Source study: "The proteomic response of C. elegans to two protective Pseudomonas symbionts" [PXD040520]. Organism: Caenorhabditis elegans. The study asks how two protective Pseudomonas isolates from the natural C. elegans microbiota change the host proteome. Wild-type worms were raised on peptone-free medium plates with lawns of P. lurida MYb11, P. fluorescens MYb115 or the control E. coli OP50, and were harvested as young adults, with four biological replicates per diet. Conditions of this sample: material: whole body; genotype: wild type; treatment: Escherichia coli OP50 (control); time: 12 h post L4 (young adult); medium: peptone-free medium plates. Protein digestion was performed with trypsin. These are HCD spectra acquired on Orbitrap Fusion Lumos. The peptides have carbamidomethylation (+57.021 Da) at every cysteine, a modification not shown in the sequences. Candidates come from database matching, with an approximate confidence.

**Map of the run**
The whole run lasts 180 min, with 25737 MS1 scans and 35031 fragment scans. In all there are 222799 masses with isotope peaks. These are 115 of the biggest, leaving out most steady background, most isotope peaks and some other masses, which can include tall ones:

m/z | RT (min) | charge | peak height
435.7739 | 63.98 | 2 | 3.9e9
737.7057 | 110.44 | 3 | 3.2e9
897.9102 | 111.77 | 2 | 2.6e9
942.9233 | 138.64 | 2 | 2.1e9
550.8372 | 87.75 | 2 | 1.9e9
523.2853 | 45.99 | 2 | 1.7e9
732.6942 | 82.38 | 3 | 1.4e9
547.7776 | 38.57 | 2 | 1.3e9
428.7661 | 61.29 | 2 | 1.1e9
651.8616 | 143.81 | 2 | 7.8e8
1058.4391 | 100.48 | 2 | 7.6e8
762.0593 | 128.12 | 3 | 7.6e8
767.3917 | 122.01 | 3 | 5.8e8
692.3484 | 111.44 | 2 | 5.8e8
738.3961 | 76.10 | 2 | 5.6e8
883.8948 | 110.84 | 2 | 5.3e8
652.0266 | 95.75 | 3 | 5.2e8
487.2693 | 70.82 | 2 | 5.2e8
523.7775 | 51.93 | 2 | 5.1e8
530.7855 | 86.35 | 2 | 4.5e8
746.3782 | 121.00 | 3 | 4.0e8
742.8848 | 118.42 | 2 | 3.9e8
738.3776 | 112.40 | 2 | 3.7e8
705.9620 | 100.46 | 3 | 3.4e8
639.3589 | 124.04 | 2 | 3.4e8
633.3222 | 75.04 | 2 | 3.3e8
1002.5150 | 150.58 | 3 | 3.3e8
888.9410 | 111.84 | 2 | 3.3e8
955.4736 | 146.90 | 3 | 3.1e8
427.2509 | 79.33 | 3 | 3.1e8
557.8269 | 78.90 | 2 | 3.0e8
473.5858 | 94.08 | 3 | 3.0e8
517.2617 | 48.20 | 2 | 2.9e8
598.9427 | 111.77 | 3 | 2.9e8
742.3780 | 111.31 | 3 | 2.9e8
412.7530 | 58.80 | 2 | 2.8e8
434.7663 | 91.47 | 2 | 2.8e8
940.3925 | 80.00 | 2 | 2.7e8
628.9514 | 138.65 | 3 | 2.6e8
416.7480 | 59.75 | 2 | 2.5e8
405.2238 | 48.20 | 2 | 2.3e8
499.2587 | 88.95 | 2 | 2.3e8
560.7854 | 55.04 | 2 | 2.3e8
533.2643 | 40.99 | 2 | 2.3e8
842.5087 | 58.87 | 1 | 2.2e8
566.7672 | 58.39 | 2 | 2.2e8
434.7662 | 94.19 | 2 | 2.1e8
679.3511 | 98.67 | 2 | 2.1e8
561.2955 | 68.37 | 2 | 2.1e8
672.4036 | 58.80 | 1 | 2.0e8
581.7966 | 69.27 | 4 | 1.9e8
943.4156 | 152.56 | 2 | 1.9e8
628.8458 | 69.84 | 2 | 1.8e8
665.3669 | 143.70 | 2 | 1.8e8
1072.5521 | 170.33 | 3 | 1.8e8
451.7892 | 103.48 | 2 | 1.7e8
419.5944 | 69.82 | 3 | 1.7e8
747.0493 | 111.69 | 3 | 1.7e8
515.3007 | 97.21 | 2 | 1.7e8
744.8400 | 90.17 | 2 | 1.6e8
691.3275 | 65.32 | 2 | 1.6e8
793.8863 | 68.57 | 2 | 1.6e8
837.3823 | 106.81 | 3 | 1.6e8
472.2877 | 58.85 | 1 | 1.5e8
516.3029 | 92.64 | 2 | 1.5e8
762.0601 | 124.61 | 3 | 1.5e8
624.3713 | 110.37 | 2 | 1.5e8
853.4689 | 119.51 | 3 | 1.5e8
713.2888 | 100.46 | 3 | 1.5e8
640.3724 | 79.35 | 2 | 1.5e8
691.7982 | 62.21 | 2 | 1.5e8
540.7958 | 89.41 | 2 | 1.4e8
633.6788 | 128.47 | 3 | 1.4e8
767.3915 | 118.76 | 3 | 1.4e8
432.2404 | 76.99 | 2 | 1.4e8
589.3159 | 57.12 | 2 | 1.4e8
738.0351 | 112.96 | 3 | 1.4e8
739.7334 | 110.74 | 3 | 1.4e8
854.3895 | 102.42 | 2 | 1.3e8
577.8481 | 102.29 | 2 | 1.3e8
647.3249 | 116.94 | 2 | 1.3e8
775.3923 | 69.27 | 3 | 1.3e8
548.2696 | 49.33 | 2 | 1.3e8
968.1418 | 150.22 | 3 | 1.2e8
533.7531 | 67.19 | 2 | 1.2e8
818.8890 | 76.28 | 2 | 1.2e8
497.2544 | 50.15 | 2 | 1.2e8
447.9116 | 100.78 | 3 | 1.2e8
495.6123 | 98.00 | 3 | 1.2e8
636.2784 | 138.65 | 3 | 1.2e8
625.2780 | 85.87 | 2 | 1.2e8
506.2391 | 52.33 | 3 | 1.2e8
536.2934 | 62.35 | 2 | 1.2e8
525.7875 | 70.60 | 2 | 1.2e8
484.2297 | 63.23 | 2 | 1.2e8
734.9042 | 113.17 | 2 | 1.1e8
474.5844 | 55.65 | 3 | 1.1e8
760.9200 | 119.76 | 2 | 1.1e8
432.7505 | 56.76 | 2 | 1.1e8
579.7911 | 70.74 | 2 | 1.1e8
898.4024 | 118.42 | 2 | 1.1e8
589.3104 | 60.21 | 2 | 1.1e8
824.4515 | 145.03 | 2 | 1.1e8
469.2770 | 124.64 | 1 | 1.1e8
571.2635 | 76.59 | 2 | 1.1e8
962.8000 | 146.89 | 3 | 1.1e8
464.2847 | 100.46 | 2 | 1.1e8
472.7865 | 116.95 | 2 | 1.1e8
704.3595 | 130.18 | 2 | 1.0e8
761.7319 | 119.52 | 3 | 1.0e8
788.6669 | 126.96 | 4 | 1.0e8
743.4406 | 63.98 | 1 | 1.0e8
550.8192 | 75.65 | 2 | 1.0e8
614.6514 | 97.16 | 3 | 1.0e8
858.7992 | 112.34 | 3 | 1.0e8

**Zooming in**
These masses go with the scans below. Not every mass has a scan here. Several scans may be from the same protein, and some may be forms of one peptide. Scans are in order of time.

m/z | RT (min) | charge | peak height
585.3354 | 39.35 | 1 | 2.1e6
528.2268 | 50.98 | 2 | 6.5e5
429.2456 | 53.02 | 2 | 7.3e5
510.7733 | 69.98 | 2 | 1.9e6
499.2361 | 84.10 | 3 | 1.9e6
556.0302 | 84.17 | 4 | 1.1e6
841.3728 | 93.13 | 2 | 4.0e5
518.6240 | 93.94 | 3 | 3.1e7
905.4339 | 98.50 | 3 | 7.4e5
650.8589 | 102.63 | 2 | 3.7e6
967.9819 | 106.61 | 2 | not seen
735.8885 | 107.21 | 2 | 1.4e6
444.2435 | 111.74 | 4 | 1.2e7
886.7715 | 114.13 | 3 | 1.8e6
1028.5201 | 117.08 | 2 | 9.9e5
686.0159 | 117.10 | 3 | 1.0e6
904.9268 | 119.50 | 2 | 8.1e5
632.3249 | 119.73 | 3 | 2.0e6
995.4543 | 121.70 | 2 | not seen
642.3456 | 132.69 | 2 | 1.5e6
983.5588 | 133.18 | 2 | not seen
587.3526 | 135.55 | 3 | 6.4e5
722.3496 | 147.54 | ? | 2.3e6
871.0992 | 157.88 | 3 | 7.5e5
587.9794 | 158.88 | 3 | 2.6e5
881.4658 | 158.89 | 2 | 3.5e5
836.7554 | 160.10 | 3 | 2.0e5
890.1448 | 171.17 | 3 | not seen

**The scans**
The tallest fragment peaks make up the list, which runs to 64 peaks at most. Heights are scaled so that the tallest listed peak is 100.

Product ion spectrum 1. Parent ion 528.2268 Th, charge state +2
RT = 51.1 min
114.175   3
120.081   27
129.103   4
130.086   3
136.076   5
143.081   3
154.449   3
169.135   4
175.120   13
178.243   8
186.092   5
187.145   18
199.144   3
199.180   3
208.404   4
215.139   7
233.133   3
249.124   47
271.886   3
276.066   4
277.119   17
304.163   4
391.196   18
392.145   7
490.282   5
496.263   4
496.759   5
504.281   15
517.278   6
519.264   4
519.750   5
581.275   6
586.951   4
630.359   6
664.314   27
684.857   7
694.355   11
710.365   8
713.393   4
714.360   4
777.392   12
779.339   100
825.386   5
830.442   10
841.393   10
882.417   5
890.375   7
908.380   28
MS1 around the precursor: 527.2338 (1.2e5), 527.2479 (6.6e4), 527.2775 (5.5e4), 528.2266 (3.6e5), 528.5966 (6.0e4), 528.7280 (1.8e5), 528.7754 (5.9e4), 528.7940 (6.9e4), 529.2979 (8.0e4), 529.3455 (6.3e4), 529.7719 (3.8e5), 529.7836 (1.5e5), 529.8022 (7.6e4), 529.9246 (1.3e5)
Identified fragments: 779.339 -> y6; 249.124 -> a2; 908.380 -> y7; 120.081 -> immonium F; 664.314 -> y5; 391.196 -> y3; 277.119 -> b2; 504.281 -> y4; 175.120 -> y1; 392.145 -> b3; 890.375 -> y7-18; 276.066 -> internal DC; 304.163 -> y2
Proposed peptides: {"FEDCISER": "99%"}

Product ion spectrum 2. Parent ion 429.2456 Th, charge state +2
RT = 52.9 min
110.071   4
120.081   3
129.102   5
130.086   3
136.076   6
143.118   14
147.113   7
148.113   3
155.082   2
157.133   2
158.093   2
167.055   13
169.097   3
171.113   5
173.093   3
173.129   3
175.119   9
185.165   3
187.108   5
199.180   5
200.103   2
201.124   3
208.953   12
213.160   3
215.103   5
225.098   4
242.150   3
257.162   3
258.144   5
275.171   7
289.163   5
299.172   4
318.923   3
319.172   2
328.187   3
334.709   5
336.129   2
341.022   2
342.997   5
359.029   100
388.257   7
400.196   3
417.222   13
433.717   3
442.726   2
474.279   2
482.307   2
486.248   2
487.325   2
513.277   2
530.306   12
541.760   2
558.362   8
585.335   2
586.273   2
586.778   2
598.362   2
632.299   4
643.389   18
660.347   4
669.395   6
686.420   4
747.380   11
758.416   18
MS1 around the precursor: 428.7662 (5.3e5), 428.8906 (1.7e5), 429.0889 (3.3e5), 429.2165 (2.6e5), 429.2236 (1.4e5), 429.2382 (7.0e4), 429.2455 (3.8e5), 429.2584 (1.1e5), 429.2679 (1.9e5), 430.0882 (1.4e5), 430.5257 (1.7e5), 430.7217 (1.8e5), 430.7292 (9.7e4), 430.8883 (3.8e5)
Identified fragments: 758.416 -> y6; 643.389 -> y5; 417.222 -> y3; 530.306 -> y4; 175.119 -> y1; 187.108 -> a2; 215.103 -> b2; 400.196 -> y3-17; 328.187 -> b3; 158.093 -> y1-17; 513.277 -> y4-17
Proposed peptides: {"VDLINQR": "95%"}
Probably co-isolated: GLQAVIQK [z=2] - 147.113 -> y1; 171.113 -> b2; 275.171 -> y2; 299.172 -> b3; 388.257 -> y3; 487.325 -> y4; 558.362 -> y5; 686.420 -> y6

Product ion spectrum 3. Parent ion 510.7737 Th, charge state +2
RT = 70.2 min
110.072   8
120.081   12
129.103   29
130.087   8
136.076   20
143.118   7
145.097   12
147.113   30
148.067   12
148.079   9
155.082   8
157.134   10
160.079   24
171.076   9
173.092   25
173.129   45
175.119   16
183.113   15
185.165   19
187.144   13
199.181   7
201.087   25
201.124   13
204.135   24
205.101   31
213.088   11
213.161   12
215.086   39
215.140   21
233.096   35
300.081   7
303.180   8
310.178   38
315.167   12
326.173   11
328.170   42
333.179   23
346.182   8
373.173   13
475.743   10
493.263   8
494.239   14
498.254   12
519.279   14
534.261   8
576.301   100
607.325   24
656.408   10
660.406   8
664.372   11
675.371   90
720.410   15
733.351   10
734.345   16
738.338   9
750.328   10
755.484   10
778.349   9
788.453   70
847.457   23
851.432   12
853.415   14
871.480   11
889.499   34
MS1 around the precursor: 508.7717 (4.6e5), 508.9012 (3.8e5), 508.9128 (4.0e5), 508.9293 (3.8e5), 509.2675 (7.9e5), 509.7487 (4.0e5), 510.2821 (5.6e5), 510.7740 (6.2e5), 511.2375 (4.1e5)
Identified fragments: 576.301 -> y6; 675.371 -> y7; 788.453 -> y8; 328.170 -> b3-18; 215.086 -> b2-18; 233.096 -> b2; 889.499 -> y9; 205.101 -> a2; 147.113 -> y1; 129.103 -> y1-18; 204.135 -> y2; 333.179 -> y3; 215.140 -> internal TL; 185.165 -> internal LV-28; 519.279 -> y5; 187.144 -> internal TL-28; 373.173 -> internal GSVE; 213.161 -> internal LV; 315.167 -> y3-18; 346.182 -> b3; 130.087 -> y1-17
Proposed peptides: {"MTLVGSVEGK": "99%"}

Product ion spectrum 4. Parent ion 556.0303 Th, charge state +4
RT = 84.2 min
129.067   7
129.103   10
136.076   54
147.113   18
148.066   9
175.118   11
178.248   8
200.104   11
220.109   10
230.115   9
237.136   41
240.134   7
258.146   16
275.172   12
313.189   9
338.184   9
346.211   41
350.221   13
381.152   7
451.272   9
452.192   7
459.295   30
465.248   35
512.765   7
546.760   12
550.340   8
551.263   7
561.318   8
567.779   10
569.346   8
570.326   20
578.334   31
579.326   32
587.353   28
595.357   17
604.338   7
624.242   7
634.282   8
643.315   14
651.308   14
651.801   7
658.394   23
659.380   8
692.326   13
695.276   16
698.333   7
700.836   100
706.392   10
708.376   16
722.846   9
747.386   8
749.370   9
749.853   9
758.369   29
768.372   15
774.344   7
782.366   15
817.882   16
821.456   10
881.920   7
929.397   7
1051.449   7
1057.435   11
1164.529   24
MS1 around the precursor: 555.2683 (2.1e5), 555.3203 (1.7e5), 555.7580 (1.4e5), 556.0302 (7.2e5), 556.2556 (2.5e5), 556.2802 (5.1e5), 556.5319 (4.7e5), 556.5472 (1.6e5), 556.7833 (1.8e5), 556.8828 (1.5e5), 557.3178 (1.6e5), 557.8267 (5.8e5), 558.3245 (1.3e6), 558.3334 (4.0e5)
Identified fragments: 700.836 -> b13^2+; 136.076 -> immonium Y; 237.136 -> b2; 346.211 -> y3; 465.248 -> b4; 578.334 -> b5; 459.295 -> y4; 758.369 -> y14^2+; 587.353 -> y5; 658.394 -> y6; 570.326 -> y5-17; 147.113 -> y1; 817.882 -> b15^2+; 258.146 -> y2-17; 782.366 -> b14^2+; 643.315 -> b12^2+; 692.326 -> b13-17^2+; 350.221 -> b3; 275.172 -> y2; 200.104 -> internal QA; 821.456 -> y7; 129.103 -> y1-18; 706.392 -> b6; 749.370 -> y14-18^2+; 749.853 -> y14-17^2+; 722.846 -> y13^2+; 313.189 -> internal IQA; 550.340 -> a5; 452.192 -> internal DHAQ; 381.152 -> internal AGDH; 881.920 -> b16^2+; 129.067 -> internal AG
Proposed peptides: {"VHLDIQAGDHAQDYAQIAQK": "99%"}

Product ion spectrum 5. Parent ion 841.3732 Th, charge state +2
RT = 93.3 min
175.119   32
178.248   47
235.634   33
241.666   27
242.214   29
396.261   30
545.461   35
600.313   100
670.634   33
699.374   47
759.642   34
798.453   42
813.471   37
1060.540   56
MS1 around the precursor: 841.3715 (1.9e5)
Identified fragments: 600.313 -> y6; 1060.540 -> y10; 699.374 -> y7; 798.453 -> y8; 175.119 -> y1
Proposed peptides: {"M(ox)EETDFDVVPAEGAR": "90%"}

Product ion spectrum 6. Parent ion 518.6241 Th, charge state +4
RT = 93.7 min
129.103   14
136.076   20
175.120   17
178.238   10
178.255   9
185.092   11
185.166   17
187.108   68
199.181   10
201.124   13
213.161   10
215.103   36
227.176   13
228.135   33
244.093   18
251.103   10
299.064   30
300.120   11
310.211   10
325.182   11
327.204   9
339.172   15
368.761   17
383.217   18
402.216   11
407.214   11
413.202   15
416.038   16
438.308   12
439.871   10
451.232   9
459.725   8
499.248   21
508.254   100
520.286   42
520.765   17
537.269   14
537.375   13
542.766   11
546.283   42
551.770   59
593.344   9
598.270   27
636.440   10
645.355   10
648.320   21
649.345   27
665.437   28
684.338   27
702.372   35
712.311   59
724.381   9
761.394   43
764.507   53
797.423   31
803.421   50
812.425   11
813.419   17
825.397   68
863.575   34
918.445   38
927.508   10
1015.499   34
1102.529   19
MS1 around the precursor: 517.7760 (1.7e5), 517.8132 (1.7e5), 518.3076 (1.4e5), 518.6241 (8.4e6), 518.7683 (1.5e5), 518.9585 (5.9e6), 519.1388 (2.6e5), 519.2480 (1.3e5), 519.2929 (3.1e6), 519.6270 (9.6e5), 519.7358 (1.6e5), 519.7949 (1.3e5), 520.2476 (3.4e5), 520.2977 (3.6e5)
Identified fragments: no ion series assigned
Proposed peptides: no reliable match

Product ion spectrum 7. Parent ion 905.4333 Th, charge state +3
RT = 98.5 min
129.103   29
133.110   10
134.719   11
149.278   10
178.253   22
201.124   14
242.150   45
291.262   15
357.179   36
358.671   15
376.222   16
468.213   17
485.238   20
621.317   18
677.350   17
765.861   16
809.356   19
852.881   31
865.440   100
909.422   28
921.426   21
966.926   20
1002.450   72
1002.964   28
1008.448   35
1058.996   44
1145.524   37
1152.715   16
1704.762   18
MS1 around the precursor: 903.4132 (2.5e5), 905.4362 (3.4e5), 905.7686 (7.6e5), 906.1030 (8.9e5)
Identified fragments: 1002.450 -> y20^2+; 242.150 -> b2; 1058.996 -> y21^2+; 1145.524 -> y11; 357.179 -> internal QDI; 1008.448 -> y10; 852.881 -> y17^2+; 129.103 -> y1-18; 909.422 -> y18^2+; 921.426 -> y9; 485.238 -> b4; 966.926 -> y19^2+; 809.356 -> y16^2+; 621.317 -> y6; 1704.762 -> y17; 468.213 -> b4-17; 376.222 -> y3; 201.124 -> internal IS
Proposed peptides: {"LQQDIIADISSGAEQHSGQDSGTTQK": "99%"}

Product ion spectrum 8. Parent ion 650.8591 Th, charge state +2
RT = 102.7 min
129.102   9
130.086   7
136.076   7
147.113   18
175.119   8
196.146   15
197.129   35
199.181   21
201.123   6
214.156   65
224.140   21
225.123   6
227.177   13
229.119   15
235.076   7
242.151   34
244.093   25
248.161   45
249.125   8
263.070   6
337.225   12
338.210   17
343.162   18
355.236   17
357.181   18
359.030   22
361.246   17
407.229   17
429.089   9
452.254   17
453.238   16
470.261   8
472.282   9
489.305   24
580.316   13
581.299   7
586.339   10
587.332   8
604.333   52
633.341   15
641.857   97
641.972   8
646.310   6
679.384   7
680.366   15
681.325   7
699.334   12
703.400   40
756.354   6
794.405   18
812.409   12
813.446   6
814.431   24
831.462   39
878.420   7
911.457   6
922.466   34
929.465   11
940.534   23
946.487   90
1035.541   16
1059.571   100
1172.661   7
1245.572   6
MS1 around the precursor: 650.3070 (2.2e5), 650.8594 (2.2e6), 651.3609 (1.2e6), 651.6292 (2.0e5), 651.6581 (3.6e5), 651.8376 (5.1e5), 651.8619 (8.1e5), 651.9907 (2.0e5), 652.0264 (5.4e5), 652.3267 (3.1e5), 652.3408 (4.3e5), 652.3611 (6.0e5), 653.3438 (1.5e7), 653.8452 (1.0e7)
Identified fragments: 1059.571 -> y9; 641.857 -> parent-18^2+; 946.487 -> y8; 214.156 -> a2; 604.333 -> y5; 248.161 -> y2; 703.400 -> y6; 831.462 -> y7; 242.151 -> b2; 922.466 -> b8-18; 244.093 -> internal DQ; 489.305 -> y4; 814.431 -> y7-17; 224.140 -> b2-18; 199.181 -> internal LL-28; 147.113 -> y1; 343.162 -> internal DQV; 357.181 -> internal LDQ; 794.405 -> b7-18; 452.254 -> b4-18; 407.229 -> y7-18^2+; 361.246 -> y3; 338.210 -> b3-17; 355.236 -> b3; 453.238 -> b4-17; 229.119 -> internal LD; 680.366 -> b6-17; 580.316 -> b5-18; 227.177 -> internal LL; 337.225 -> b3-18; 929.465 -> y8-17; 472.282 -> y4-17; 129.102 -> y1-18; 470.261 -> b4; 581.299 -> b5-17; 679.384 -> b6-18; 130.086 -> y1-17; 1172.661 -> y10; 201.123 -> internal LD-28; 225.123 -> b2-17; 813.446 -> y7-18
Proposed peptides: {"QLLDQVDQITK": "99%"}

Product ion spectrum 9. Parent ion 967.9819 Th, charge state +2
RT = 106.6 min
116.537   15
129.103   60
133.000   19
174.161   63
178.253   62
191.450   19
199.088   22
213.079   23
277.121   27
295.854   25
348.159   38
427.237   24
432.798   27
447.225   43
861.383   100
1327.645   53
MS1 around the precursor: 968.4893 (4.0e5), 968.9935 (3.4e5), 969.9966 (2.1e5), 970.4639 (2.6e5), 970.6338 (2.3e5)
Identified fragments: 861.383 -> y7; 129.103 -> y1-18; 447.225 -> b4; 348.159 -> b3; 277.121 -> b2
Proposed peptides: {"FEAVVVTNTIPQDENMK": "85%"}

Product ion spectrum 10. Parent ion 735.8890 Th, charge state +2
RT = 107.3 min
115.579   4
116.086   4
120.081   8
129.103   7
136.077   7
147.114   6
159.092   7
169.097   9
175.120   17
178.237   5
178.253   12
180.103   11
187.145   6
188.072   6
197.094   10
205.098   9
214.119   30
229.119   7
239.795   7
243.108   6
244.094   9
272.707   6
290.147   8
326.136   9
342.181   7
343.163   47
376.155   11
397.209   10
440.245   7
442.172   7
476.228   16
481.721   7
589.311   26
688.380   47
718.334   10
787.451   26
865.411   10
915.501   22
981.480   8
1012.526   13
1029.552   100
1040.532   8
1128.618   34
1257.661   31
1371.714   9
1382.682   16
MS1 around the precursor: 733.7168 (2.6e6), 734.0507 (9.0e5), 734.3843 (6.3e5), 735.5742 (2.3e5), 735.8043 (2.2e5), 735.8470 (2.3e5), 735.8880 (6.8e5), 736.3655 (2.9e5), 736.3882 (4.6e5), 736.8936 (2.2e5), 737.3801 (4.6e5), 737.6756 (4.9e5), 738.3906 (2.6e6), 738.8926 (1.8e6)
Identified fragments: 1029.552 -> y8; 688.380 -> y5; 343.163 -> b3; 1128.618 -> y9; 1257.661 -> y10; 214.119 -> b2; 589.311 -> y4; 787.451 -> y6; 915.501 -> y7; 175.120 -> y1; 476.228 -> y3; 1012.526 -> y8-17; 197.094 -> b2-17; 1371.714 -> y11; 326.136 -> b3-17; 244.094 -> internal NE; 290.147 -> y2; 342.181 -> internal VNQ; 159.092 -> immonium W; 229.119 -> internal EV; 243.108 -> internal NQ
Proposed peptides: {"VNEVNQVVLWDR": "99%"}

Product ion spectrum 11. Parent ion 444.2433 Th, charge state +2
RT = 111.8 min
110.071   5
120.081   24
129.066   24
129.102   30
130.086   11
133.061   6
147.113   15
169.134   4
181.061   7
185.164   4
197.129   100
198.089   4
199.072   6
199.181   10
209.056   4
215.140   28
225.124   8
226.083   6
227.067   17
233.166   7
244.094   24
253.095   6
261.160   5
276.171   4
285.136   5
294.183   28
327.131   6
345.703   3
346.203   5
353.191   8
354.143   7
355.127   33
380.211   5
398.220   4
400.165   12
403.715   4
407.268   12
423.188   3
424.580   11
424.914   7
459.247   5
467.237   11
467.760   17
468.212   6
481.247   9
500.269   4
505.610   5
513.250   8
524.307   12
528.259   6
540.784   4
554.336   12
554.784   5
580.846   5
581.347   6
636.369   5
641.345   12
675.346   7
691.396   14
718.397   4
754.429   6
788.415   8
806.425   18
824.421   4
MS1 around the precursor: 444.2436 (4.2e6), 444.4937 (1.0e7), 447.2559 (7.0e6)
Identified fragments: no ion series assigned
Proposed peptides: no peptide assigned

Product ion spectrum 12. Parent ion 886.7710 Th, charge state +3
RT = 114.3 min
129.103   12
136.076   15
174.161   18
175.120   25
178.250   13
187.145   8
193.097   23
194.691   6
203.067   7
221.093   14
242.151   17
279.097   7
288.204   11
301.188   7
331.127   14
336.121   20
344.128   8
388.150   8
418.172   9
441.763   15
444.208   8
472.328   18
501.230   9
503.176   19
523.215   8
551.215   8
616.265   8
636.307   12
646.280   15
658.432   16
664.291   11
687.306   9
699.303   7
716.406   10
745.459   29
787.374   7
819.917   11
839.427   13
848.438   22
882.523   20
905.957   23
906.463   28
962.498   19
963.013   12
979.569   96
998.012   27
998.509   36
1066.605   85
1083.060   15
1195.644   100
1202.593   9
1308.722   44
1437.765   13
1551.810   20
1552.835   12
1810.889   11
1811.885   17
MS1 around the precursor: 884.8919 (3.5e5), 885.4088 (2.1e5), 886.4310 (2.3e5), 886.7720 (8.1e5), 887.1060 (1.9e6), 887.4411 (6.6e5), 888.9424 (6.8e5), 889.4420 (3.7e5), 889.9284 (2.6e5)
Identified fragments: 1195.644 -> y11; 979.569 -> y9; 1066.605 -> y10; 1308.722 -> y12; 998.509 -> y19^2+ 13C; 745.459 -> y7; 906.463 -> y17^2+ 13C; 998.012 -> y19^2+; 175.120 -> y1; 193.097 -> a2; 905.957 -> y17^2+; 848.438 -> y16^2+; 1551.810 -> y14; 336.121 -> b3; 882.523 -> y8; 962.498 -> y18^2+; 472.328 -> y4; 1811.885 -> y17 13C; 242.151 -> internal AGI; 658.432 -> y6; 136.076 -> immonium Y; 1083.060 -> y21^2+; 646.280 -> b7-18; 441.763 -> y8^2+; 331.127 -> internal SNE; 221.093 -> b2; 1437.765 -> y13; 839.427 -> y16-18^2+; 288.204 -> y2; 664.291 -> b7; 819.917 -> y15^2+; 1810.889 -> y17; 388.150 -> internal GSNE; 523.215 -> a6; 551.215 -> b6; 444.208 -> internal SNEI; 279.097 -> internal YD; 203.067 -> internal DS
Proposed peptides: {"GYDSAGIAIDGSNEIESPHSSVALLR": "99%"}

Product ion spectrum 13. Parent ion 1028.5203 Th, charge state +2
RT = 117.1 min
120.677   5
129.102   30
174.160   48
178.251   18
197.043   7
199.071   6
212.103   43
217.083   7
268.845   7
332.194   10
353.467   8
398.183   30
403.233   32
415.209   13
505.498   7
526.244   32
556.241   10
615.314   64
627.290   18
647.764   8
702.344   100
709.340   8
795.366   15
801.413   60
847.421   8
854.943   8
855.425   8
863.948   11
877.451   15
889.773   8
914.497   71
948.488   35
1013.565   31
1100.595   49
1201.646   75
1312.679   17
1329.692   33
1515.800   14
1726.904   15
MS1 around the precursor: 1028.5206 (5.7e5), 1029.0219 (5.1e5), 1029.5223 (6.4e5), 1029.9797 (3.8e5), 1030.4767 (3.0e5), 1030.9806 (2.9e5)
Identified fragments: 702.344 -> y8; 1201.646 -> y13; 914.497 -> y10; 615.314 -> y7; 801.413 -> y9; 1100.595 -> y12; 212.103 -> internal PN; 1329.692 -> y14; 403.233 -> y5; 526.244 -> internal PNWQ; 1013.565 -> y11; 129.102 -> y1-18; 398.183 -> internal PNW; 627.290 -> internal PNWQT; 1312.679 -> y14-17; 1726.904 -> y17; 1515.800 -> y15; 863.948 -> y17^2+; 332.194 -> y4; 854.943 -> y17-18^2+; 709.340 -> b6-18; 855.425 -> y17-17^2+; 217.083 -> b2; 199.071 -> b2-18
Proposed peptides: {"ESIPNWQTSVIVSPDAGGAK": "99%"}

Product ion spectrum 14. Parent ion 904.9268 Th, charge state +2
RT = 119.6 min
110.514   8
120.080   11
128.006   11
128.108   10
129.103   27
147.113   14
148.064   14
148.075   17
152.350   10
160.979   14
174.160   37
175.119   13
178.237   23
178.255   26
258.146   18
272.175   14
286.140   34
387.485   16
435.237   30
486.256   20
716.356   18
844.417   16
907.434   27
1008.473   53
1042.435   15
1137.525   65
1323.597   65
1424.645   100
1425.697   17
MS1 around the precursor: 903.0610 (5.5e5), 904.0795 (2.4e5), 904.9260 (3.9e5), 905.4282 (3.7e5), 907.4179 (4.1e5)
Identified fragments: no ion series assigned
Proposed peptides: unknown

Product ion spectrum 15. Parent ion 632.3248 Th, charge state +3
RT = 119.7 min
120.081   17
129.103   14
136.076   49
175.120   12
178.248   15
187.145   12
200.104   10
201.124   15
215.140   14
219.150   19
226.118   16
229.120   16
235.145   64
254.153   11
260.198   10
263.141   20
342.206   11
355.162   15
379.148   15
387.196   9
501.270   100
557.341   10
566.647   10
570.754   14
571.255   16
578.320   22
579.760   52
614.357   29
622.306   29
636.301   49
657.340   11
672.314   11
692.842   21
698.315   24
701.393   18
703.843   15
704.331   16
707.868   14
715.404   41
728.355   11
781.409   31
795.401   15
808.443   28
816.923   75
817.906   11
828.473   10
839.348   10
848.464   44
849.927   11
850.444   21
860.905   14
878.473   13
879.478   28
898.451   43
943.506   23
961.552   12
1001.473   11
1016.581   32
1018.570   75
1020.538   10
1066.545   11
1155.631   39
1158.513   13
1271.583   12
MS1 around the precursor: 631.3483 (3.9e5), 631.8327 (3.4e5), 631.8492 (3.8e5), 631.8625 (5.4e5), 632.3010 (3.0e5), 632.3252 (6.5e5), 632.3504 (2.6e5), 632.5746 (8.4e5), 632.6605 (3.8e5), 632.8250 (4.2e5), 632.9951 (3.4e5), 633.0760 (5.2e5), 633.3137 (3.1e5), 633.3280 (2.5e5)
Identified fragments: 501.270 -> y10-17^2+; 1018.570 -> y10; 816.923 -> y15^2+; 235.145 -> a2; 136.076 -> immonium Y; 848.464 -> y8; 898.451 -> y16^2+; 1155.631 -> y11; 781.409 -> y14^2+; 614.357 -> y6; 578.320 -> y11^2+; 263.141 -> b2; 701.393 -> y7; 120.081 -> immonium F; 226.118 -> internal GPA; 379.148 -> internal AFC; 707.868 -> y13^2+; 215.140 -> internal LT; 175.120 -> y1; 961.552 -> y9; 187.145 -> internal LT-28; 557.341 -> y5
Proposed peptides: {"VYAFCVHGIFSGPALTR": "99%"}

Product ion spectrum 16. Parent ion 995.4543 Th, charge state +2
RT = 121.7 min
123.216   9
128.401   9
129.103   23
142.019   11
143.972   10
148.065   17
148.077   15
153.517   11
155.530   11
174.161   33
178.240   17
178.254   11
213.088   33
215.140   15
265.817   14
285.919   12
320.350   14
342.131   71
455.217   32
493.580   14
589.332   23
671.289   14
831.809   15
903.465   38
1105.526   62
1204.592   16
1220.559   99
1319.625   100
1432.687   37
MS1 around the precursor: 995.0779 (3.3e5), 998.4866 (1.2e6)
Identified fragments: 1319.625 -> y11; 1220.559 -> y10; 342.131 -> internal PDE; 1105.526 -> y9; 903.465 -> y7; 213.088 -> internal PD; 455.217 -> internal PDEI; 589.332 -> y5; 215.140 -> internal TL; 671.289 -> b6
Proposed peptides: {"ESPDEIVDSDQWTLAER": "90%"}

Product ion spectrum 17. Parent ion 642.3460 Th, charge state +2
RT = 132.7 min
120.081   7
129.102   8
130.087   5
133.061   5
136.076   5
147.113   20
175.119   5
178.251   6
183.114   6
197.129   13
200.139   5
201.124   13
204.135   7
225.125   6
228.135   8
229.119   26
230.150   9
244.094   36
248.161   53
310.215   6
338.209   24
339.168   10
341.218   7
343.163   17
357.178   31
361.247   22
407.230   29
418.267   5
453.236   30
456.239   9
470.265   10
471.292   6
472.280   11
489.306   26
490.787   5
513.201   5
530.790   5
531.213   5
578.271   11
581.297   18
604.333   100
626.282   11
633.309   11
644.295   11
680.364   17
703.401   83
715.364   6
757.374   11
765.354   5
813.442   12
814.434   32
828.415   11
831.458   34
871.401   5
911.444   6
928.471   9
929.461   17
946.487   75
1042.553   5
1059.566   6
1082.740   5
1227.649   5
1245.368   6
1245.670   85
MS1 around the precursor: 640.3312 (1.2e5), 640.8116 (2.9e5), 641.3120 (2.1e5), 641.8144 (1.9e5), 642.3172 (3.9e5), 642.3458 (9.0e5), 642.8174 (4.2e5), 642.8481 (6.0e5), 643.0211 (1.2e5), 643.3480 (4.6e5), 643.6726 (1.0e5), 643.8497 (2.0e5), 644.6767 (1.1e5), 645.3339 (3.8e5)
Against scan 8, the neutral mass is about 17.03 Da lighter. The peaks in common include scan 8's y2, y3, y4, y5, y6, y7, y8 and y9. Shifted by that mass: scan 8's b2 to 225.125, b3 to 338.209, b4 to 453.236.
Identified fragments: 604.333 -> y5; 703.401 -> y6; 946.487 -> y8; 248.161 -> y2; 244.094 -> internal DQ; 831.458 -> y7; 814.434 -> y7-17; 357.178 -> internal LDQ; 453.236 -> b4; 407.230 -> y7-18^2+; 489.306 -> y4; 229.119 -> internal LD; 338.209 -> b3; 361.247 -> y3; 147.113 -> y1; 581.297 -> b5; 343.163 -> internal DQV; 929.461 -> y8-17; 680.364 -> b6; 201.124 -> internal LD-28; 197.129 -> a2; 813.442 -> y7-18; 472.280 -> y4-17; 470.265 -> internal LLDQ; 230.150 -> y2-18; 928.471 -> y8-18; 129.102 -> y1-18; 228.135 -> internal QV; 471.292 -> y4-18; 310.215 -> a3; 1059.566 -> y9; 225.125 -> b2; 200.139 -> internal QV-28; 130.087 -> y1-17; 1042.553 -> y9-17
Proposed peptides: {"(pyro)-QLLDQVDQITK": "99%"}

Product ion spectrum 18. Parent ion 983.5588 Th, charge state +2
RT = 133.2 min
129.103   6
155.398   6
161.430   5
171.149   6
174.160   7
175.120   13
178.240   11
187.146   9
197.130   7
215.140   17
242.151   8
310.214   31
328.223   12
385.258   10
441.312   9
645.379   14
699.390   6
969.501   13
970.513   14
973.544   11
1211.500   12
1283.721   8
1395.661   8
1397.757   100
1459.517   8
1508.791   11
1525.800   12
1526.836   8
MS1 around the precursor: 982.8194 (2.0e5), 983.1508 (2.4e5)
Identified fragments: 1397.757 -> y12; 310.214 -> b3-18; 215.140 -> b2; 645.379 -> y5; 175.120 -> y1; 1525.800 -> y13; 328.223 -> b3; 973.544 -> y8; 1508.791 -> y13-17; 385.258 -> y3; 441.312 -> b4; 187.146 -> a2; 242.151 -> internal LQ; 197.130 -> b2-18; 699.390 -> y12^2+
Proposed peptides: {"LTILQPNNVNTLPYPLR": "99%"}

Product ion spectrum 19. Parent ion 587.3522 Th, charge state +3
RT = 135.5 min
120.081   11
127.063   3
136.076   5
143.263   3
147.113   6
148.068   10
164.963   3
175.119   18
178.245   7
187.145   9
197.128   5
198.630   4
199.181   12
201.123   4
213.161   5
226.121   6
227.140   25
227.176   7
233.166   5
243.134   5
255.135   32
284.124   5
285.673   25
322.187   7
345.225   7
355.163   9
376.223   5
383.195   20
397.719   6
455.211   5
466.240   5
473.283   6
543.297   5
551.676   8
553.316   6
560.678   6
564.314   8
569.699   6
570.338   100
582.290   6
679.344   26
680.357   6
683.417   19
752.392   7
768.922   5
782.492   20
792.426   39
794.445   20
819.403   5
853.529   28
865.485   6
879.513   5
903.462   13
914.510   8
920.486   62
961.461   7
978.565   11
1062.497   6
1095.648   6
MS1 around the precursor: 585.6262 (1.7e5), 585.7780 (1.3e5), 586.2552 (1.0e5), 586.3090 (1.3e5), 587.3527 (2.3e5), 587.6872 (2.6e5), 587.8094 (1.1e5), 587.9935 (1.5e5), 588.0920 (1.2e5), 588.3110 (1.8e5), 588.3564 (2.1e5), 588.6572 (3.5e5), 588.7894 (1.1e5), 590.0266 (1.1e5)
Identified fragments: 570.338 -> y5; 853.529 -> y8; 285.673 -> y5^2+; 782.492 -> y7; 794.445 -> b7; 683.417 -> y6; 175.119 -> y1; 199.181 -> a2; 978.565 -> b9; 355.163 -> internal PQE; 345.225 -> y3; 227.176 -> b2; 1095.648 -> y10; 473.283 -> y4; 553.316 -> y5-17
Proposed peptides: {"LLVNPQEIAVIPQGIR": "99%"}

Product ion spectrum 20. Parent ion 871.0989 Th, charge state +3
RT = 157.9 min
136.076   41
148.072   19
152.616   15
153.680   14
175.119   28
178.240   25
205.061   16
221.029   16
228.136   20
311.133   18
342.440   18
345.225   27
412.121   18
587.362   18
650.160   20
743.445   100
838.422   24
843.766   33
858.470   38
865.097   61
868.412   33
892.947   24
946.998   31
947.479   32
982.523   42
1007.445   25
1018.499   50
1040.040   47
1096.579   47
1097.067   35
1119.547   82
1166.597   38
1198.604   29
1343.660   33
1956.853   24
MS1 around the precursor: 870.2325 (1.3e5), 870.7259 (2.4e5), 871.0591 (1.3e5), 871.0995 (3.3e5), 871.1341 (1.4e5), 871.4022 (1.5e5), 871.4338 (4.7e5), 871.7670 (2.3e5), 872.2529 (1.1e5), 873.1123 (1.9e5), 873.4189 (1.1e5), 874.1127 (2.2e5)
Identified fragments: no ion series assigned
Proposed peptides: unidentified

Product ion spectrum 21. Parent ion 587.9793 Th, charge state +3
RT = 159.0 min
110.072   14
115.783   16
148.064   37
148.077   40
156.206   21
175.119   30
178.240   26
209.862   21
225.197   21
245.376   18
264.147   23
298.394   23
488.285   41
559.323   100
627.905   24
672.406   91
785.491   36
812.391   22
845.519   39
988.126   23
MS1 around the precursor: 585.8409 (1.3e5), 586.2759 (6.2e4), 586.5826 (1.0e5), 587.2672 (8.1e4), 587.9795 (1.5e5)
Identified fragments: 559.323 -> y5; 672.406 -> y6; 488.285 -> y4; 785.491 -> y7; 175.119 -> y1
Proposed peptides: {"IQCIDISM(ox)ILAEAIR": "90%"}

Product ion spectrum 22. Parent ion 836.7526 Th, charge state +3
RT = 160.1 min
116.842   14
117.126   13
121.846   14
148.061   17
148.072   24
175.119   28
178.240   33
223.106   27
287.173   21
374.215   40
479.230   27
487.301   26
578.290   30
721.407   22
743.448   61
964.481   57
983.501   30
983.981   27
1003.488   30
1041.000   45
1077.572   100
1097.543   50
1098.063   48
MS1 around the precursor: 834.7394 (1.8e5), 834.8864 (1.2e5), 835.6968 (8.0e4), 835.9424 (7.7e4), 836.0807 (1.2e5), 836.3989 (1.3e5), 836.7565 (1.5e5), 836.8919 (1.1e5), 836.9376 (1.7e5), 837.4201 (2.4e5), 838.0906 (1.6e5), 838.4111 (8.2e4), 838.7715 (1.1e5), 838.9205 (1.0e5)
Identified fragments: no ion series assigned
Proposed peptides: unknown

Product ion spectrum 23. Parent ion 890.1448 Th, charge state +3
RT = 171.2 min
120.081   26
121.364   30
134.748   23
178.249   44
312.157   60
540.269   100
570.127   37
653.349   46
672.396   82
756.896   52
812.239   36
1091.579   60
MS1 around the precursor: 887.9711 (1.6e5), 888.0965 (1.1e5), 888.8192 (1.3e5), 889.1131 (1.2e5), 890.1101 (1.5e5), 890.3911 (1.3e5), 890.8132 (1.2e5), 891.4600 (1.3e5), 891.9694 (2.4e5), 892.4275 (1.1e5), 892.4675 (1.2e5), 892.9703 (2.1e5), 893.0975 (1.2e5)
Identified fragments: 540.269 -> b5; 672.396 -> y6; 1091.579 -> y10; 312.157 -> b3; 653.349 -> b6
Proposed peptides: {"(+26)-DGIIDLLAGTAGGIANVYAGQPLDTVK": "35%"}

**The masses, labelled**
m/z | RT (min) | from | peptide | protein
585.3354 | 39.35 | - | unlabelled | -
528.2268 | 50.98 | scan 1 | FEDCISER | ddx-15
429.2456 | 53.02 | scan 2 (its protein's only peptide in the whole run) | VDLINQR | ras-2 (rests on one peptide)
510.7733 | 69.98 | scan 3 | MTLVGSVEGK | prps-1
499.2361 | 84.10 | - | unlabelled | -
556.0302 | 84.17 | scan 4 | VHLDIQAGDHAQDYAQIAQK | tmed-4
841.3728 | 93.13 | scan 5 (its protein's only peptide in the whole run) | M(ox)EETDFDVVPAEGAR | cul-2 (rests on one peptide)
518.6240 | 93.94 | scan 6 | unlabelled | -
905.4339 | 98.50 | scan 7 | LQQDIIADISSGAEQHSGQDSGTTQK | unc-44
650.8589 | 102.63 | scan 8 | QLLDQVDQITK | tmed-4
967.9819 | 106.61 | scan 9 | FEAVVVTNTIPQDENMK | prps-1
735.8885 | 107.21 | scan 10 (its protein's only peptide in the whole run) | VNEVNQVVLWDR | spcs-3 (rests on one peptide)
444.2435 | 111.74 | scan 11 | unlabelled | -
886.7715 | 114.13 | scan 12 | GYDSAGIAIDGSNEIESPHSSVALLR | gfat-1
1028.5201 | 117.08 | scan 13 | ESIPNWQTSVIVSPDAGGAK | prps-1
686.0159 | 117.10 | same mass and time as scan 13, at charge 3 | ESIPNWQTSVIVSPDAGGAK | prps-1
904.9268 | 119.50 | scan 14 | unlabelled | -
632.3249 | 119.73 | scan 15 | VYAFCVHGIFSGPALTR | prps-1
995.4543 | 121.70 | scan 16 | ESPDEIVDSDQWTLAER | C16A3.5
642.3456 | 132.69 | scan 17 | (pyro)-QLLDQVDQITK | tmed-4
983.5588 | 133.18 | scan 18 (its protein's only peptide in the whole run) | LTILQPNNVNTLPYPLR | C35D10.1 (rests on one peptide)
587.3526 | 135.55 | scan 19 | LLVNPQEIAVIPQGIR | hgo-1
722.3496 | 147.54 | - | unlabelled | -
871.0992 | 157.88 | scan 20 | unlabelled | -
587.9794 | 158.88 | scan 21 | IQCIDISM(ox)ILAEAIR | prps-1
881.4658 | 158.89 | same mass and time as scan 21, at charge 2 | IQCIDISM(ox)ILAEAIR | prps-1
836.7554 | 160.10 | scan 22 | unlabelled | -
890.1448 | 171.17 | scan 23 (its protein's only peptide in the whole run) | (+26)-DGIIDLLAGTAGGIANVYAGQPLDTVK (only a guess) | Mitochondrial ornithine transporter 1 (Q10050), if the peptide is right (rests on one peptide)

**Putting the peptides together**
- Scans 3, 9, 13, 15 and 21: 5 peptides of ribose-phosphate diphosphokinase (prps-1, Q6AHR3). These scans cover residues 284-303, 332-341, 371-387, 393-409 and 414-428 of its 446 residues.
- Scans 4, 8 and 17: 2 peptides of GOLD domain-containing protein (tmed-4, Q9U1Z4). These scans cover residues 115-134 and 146-156 of its 211 residues.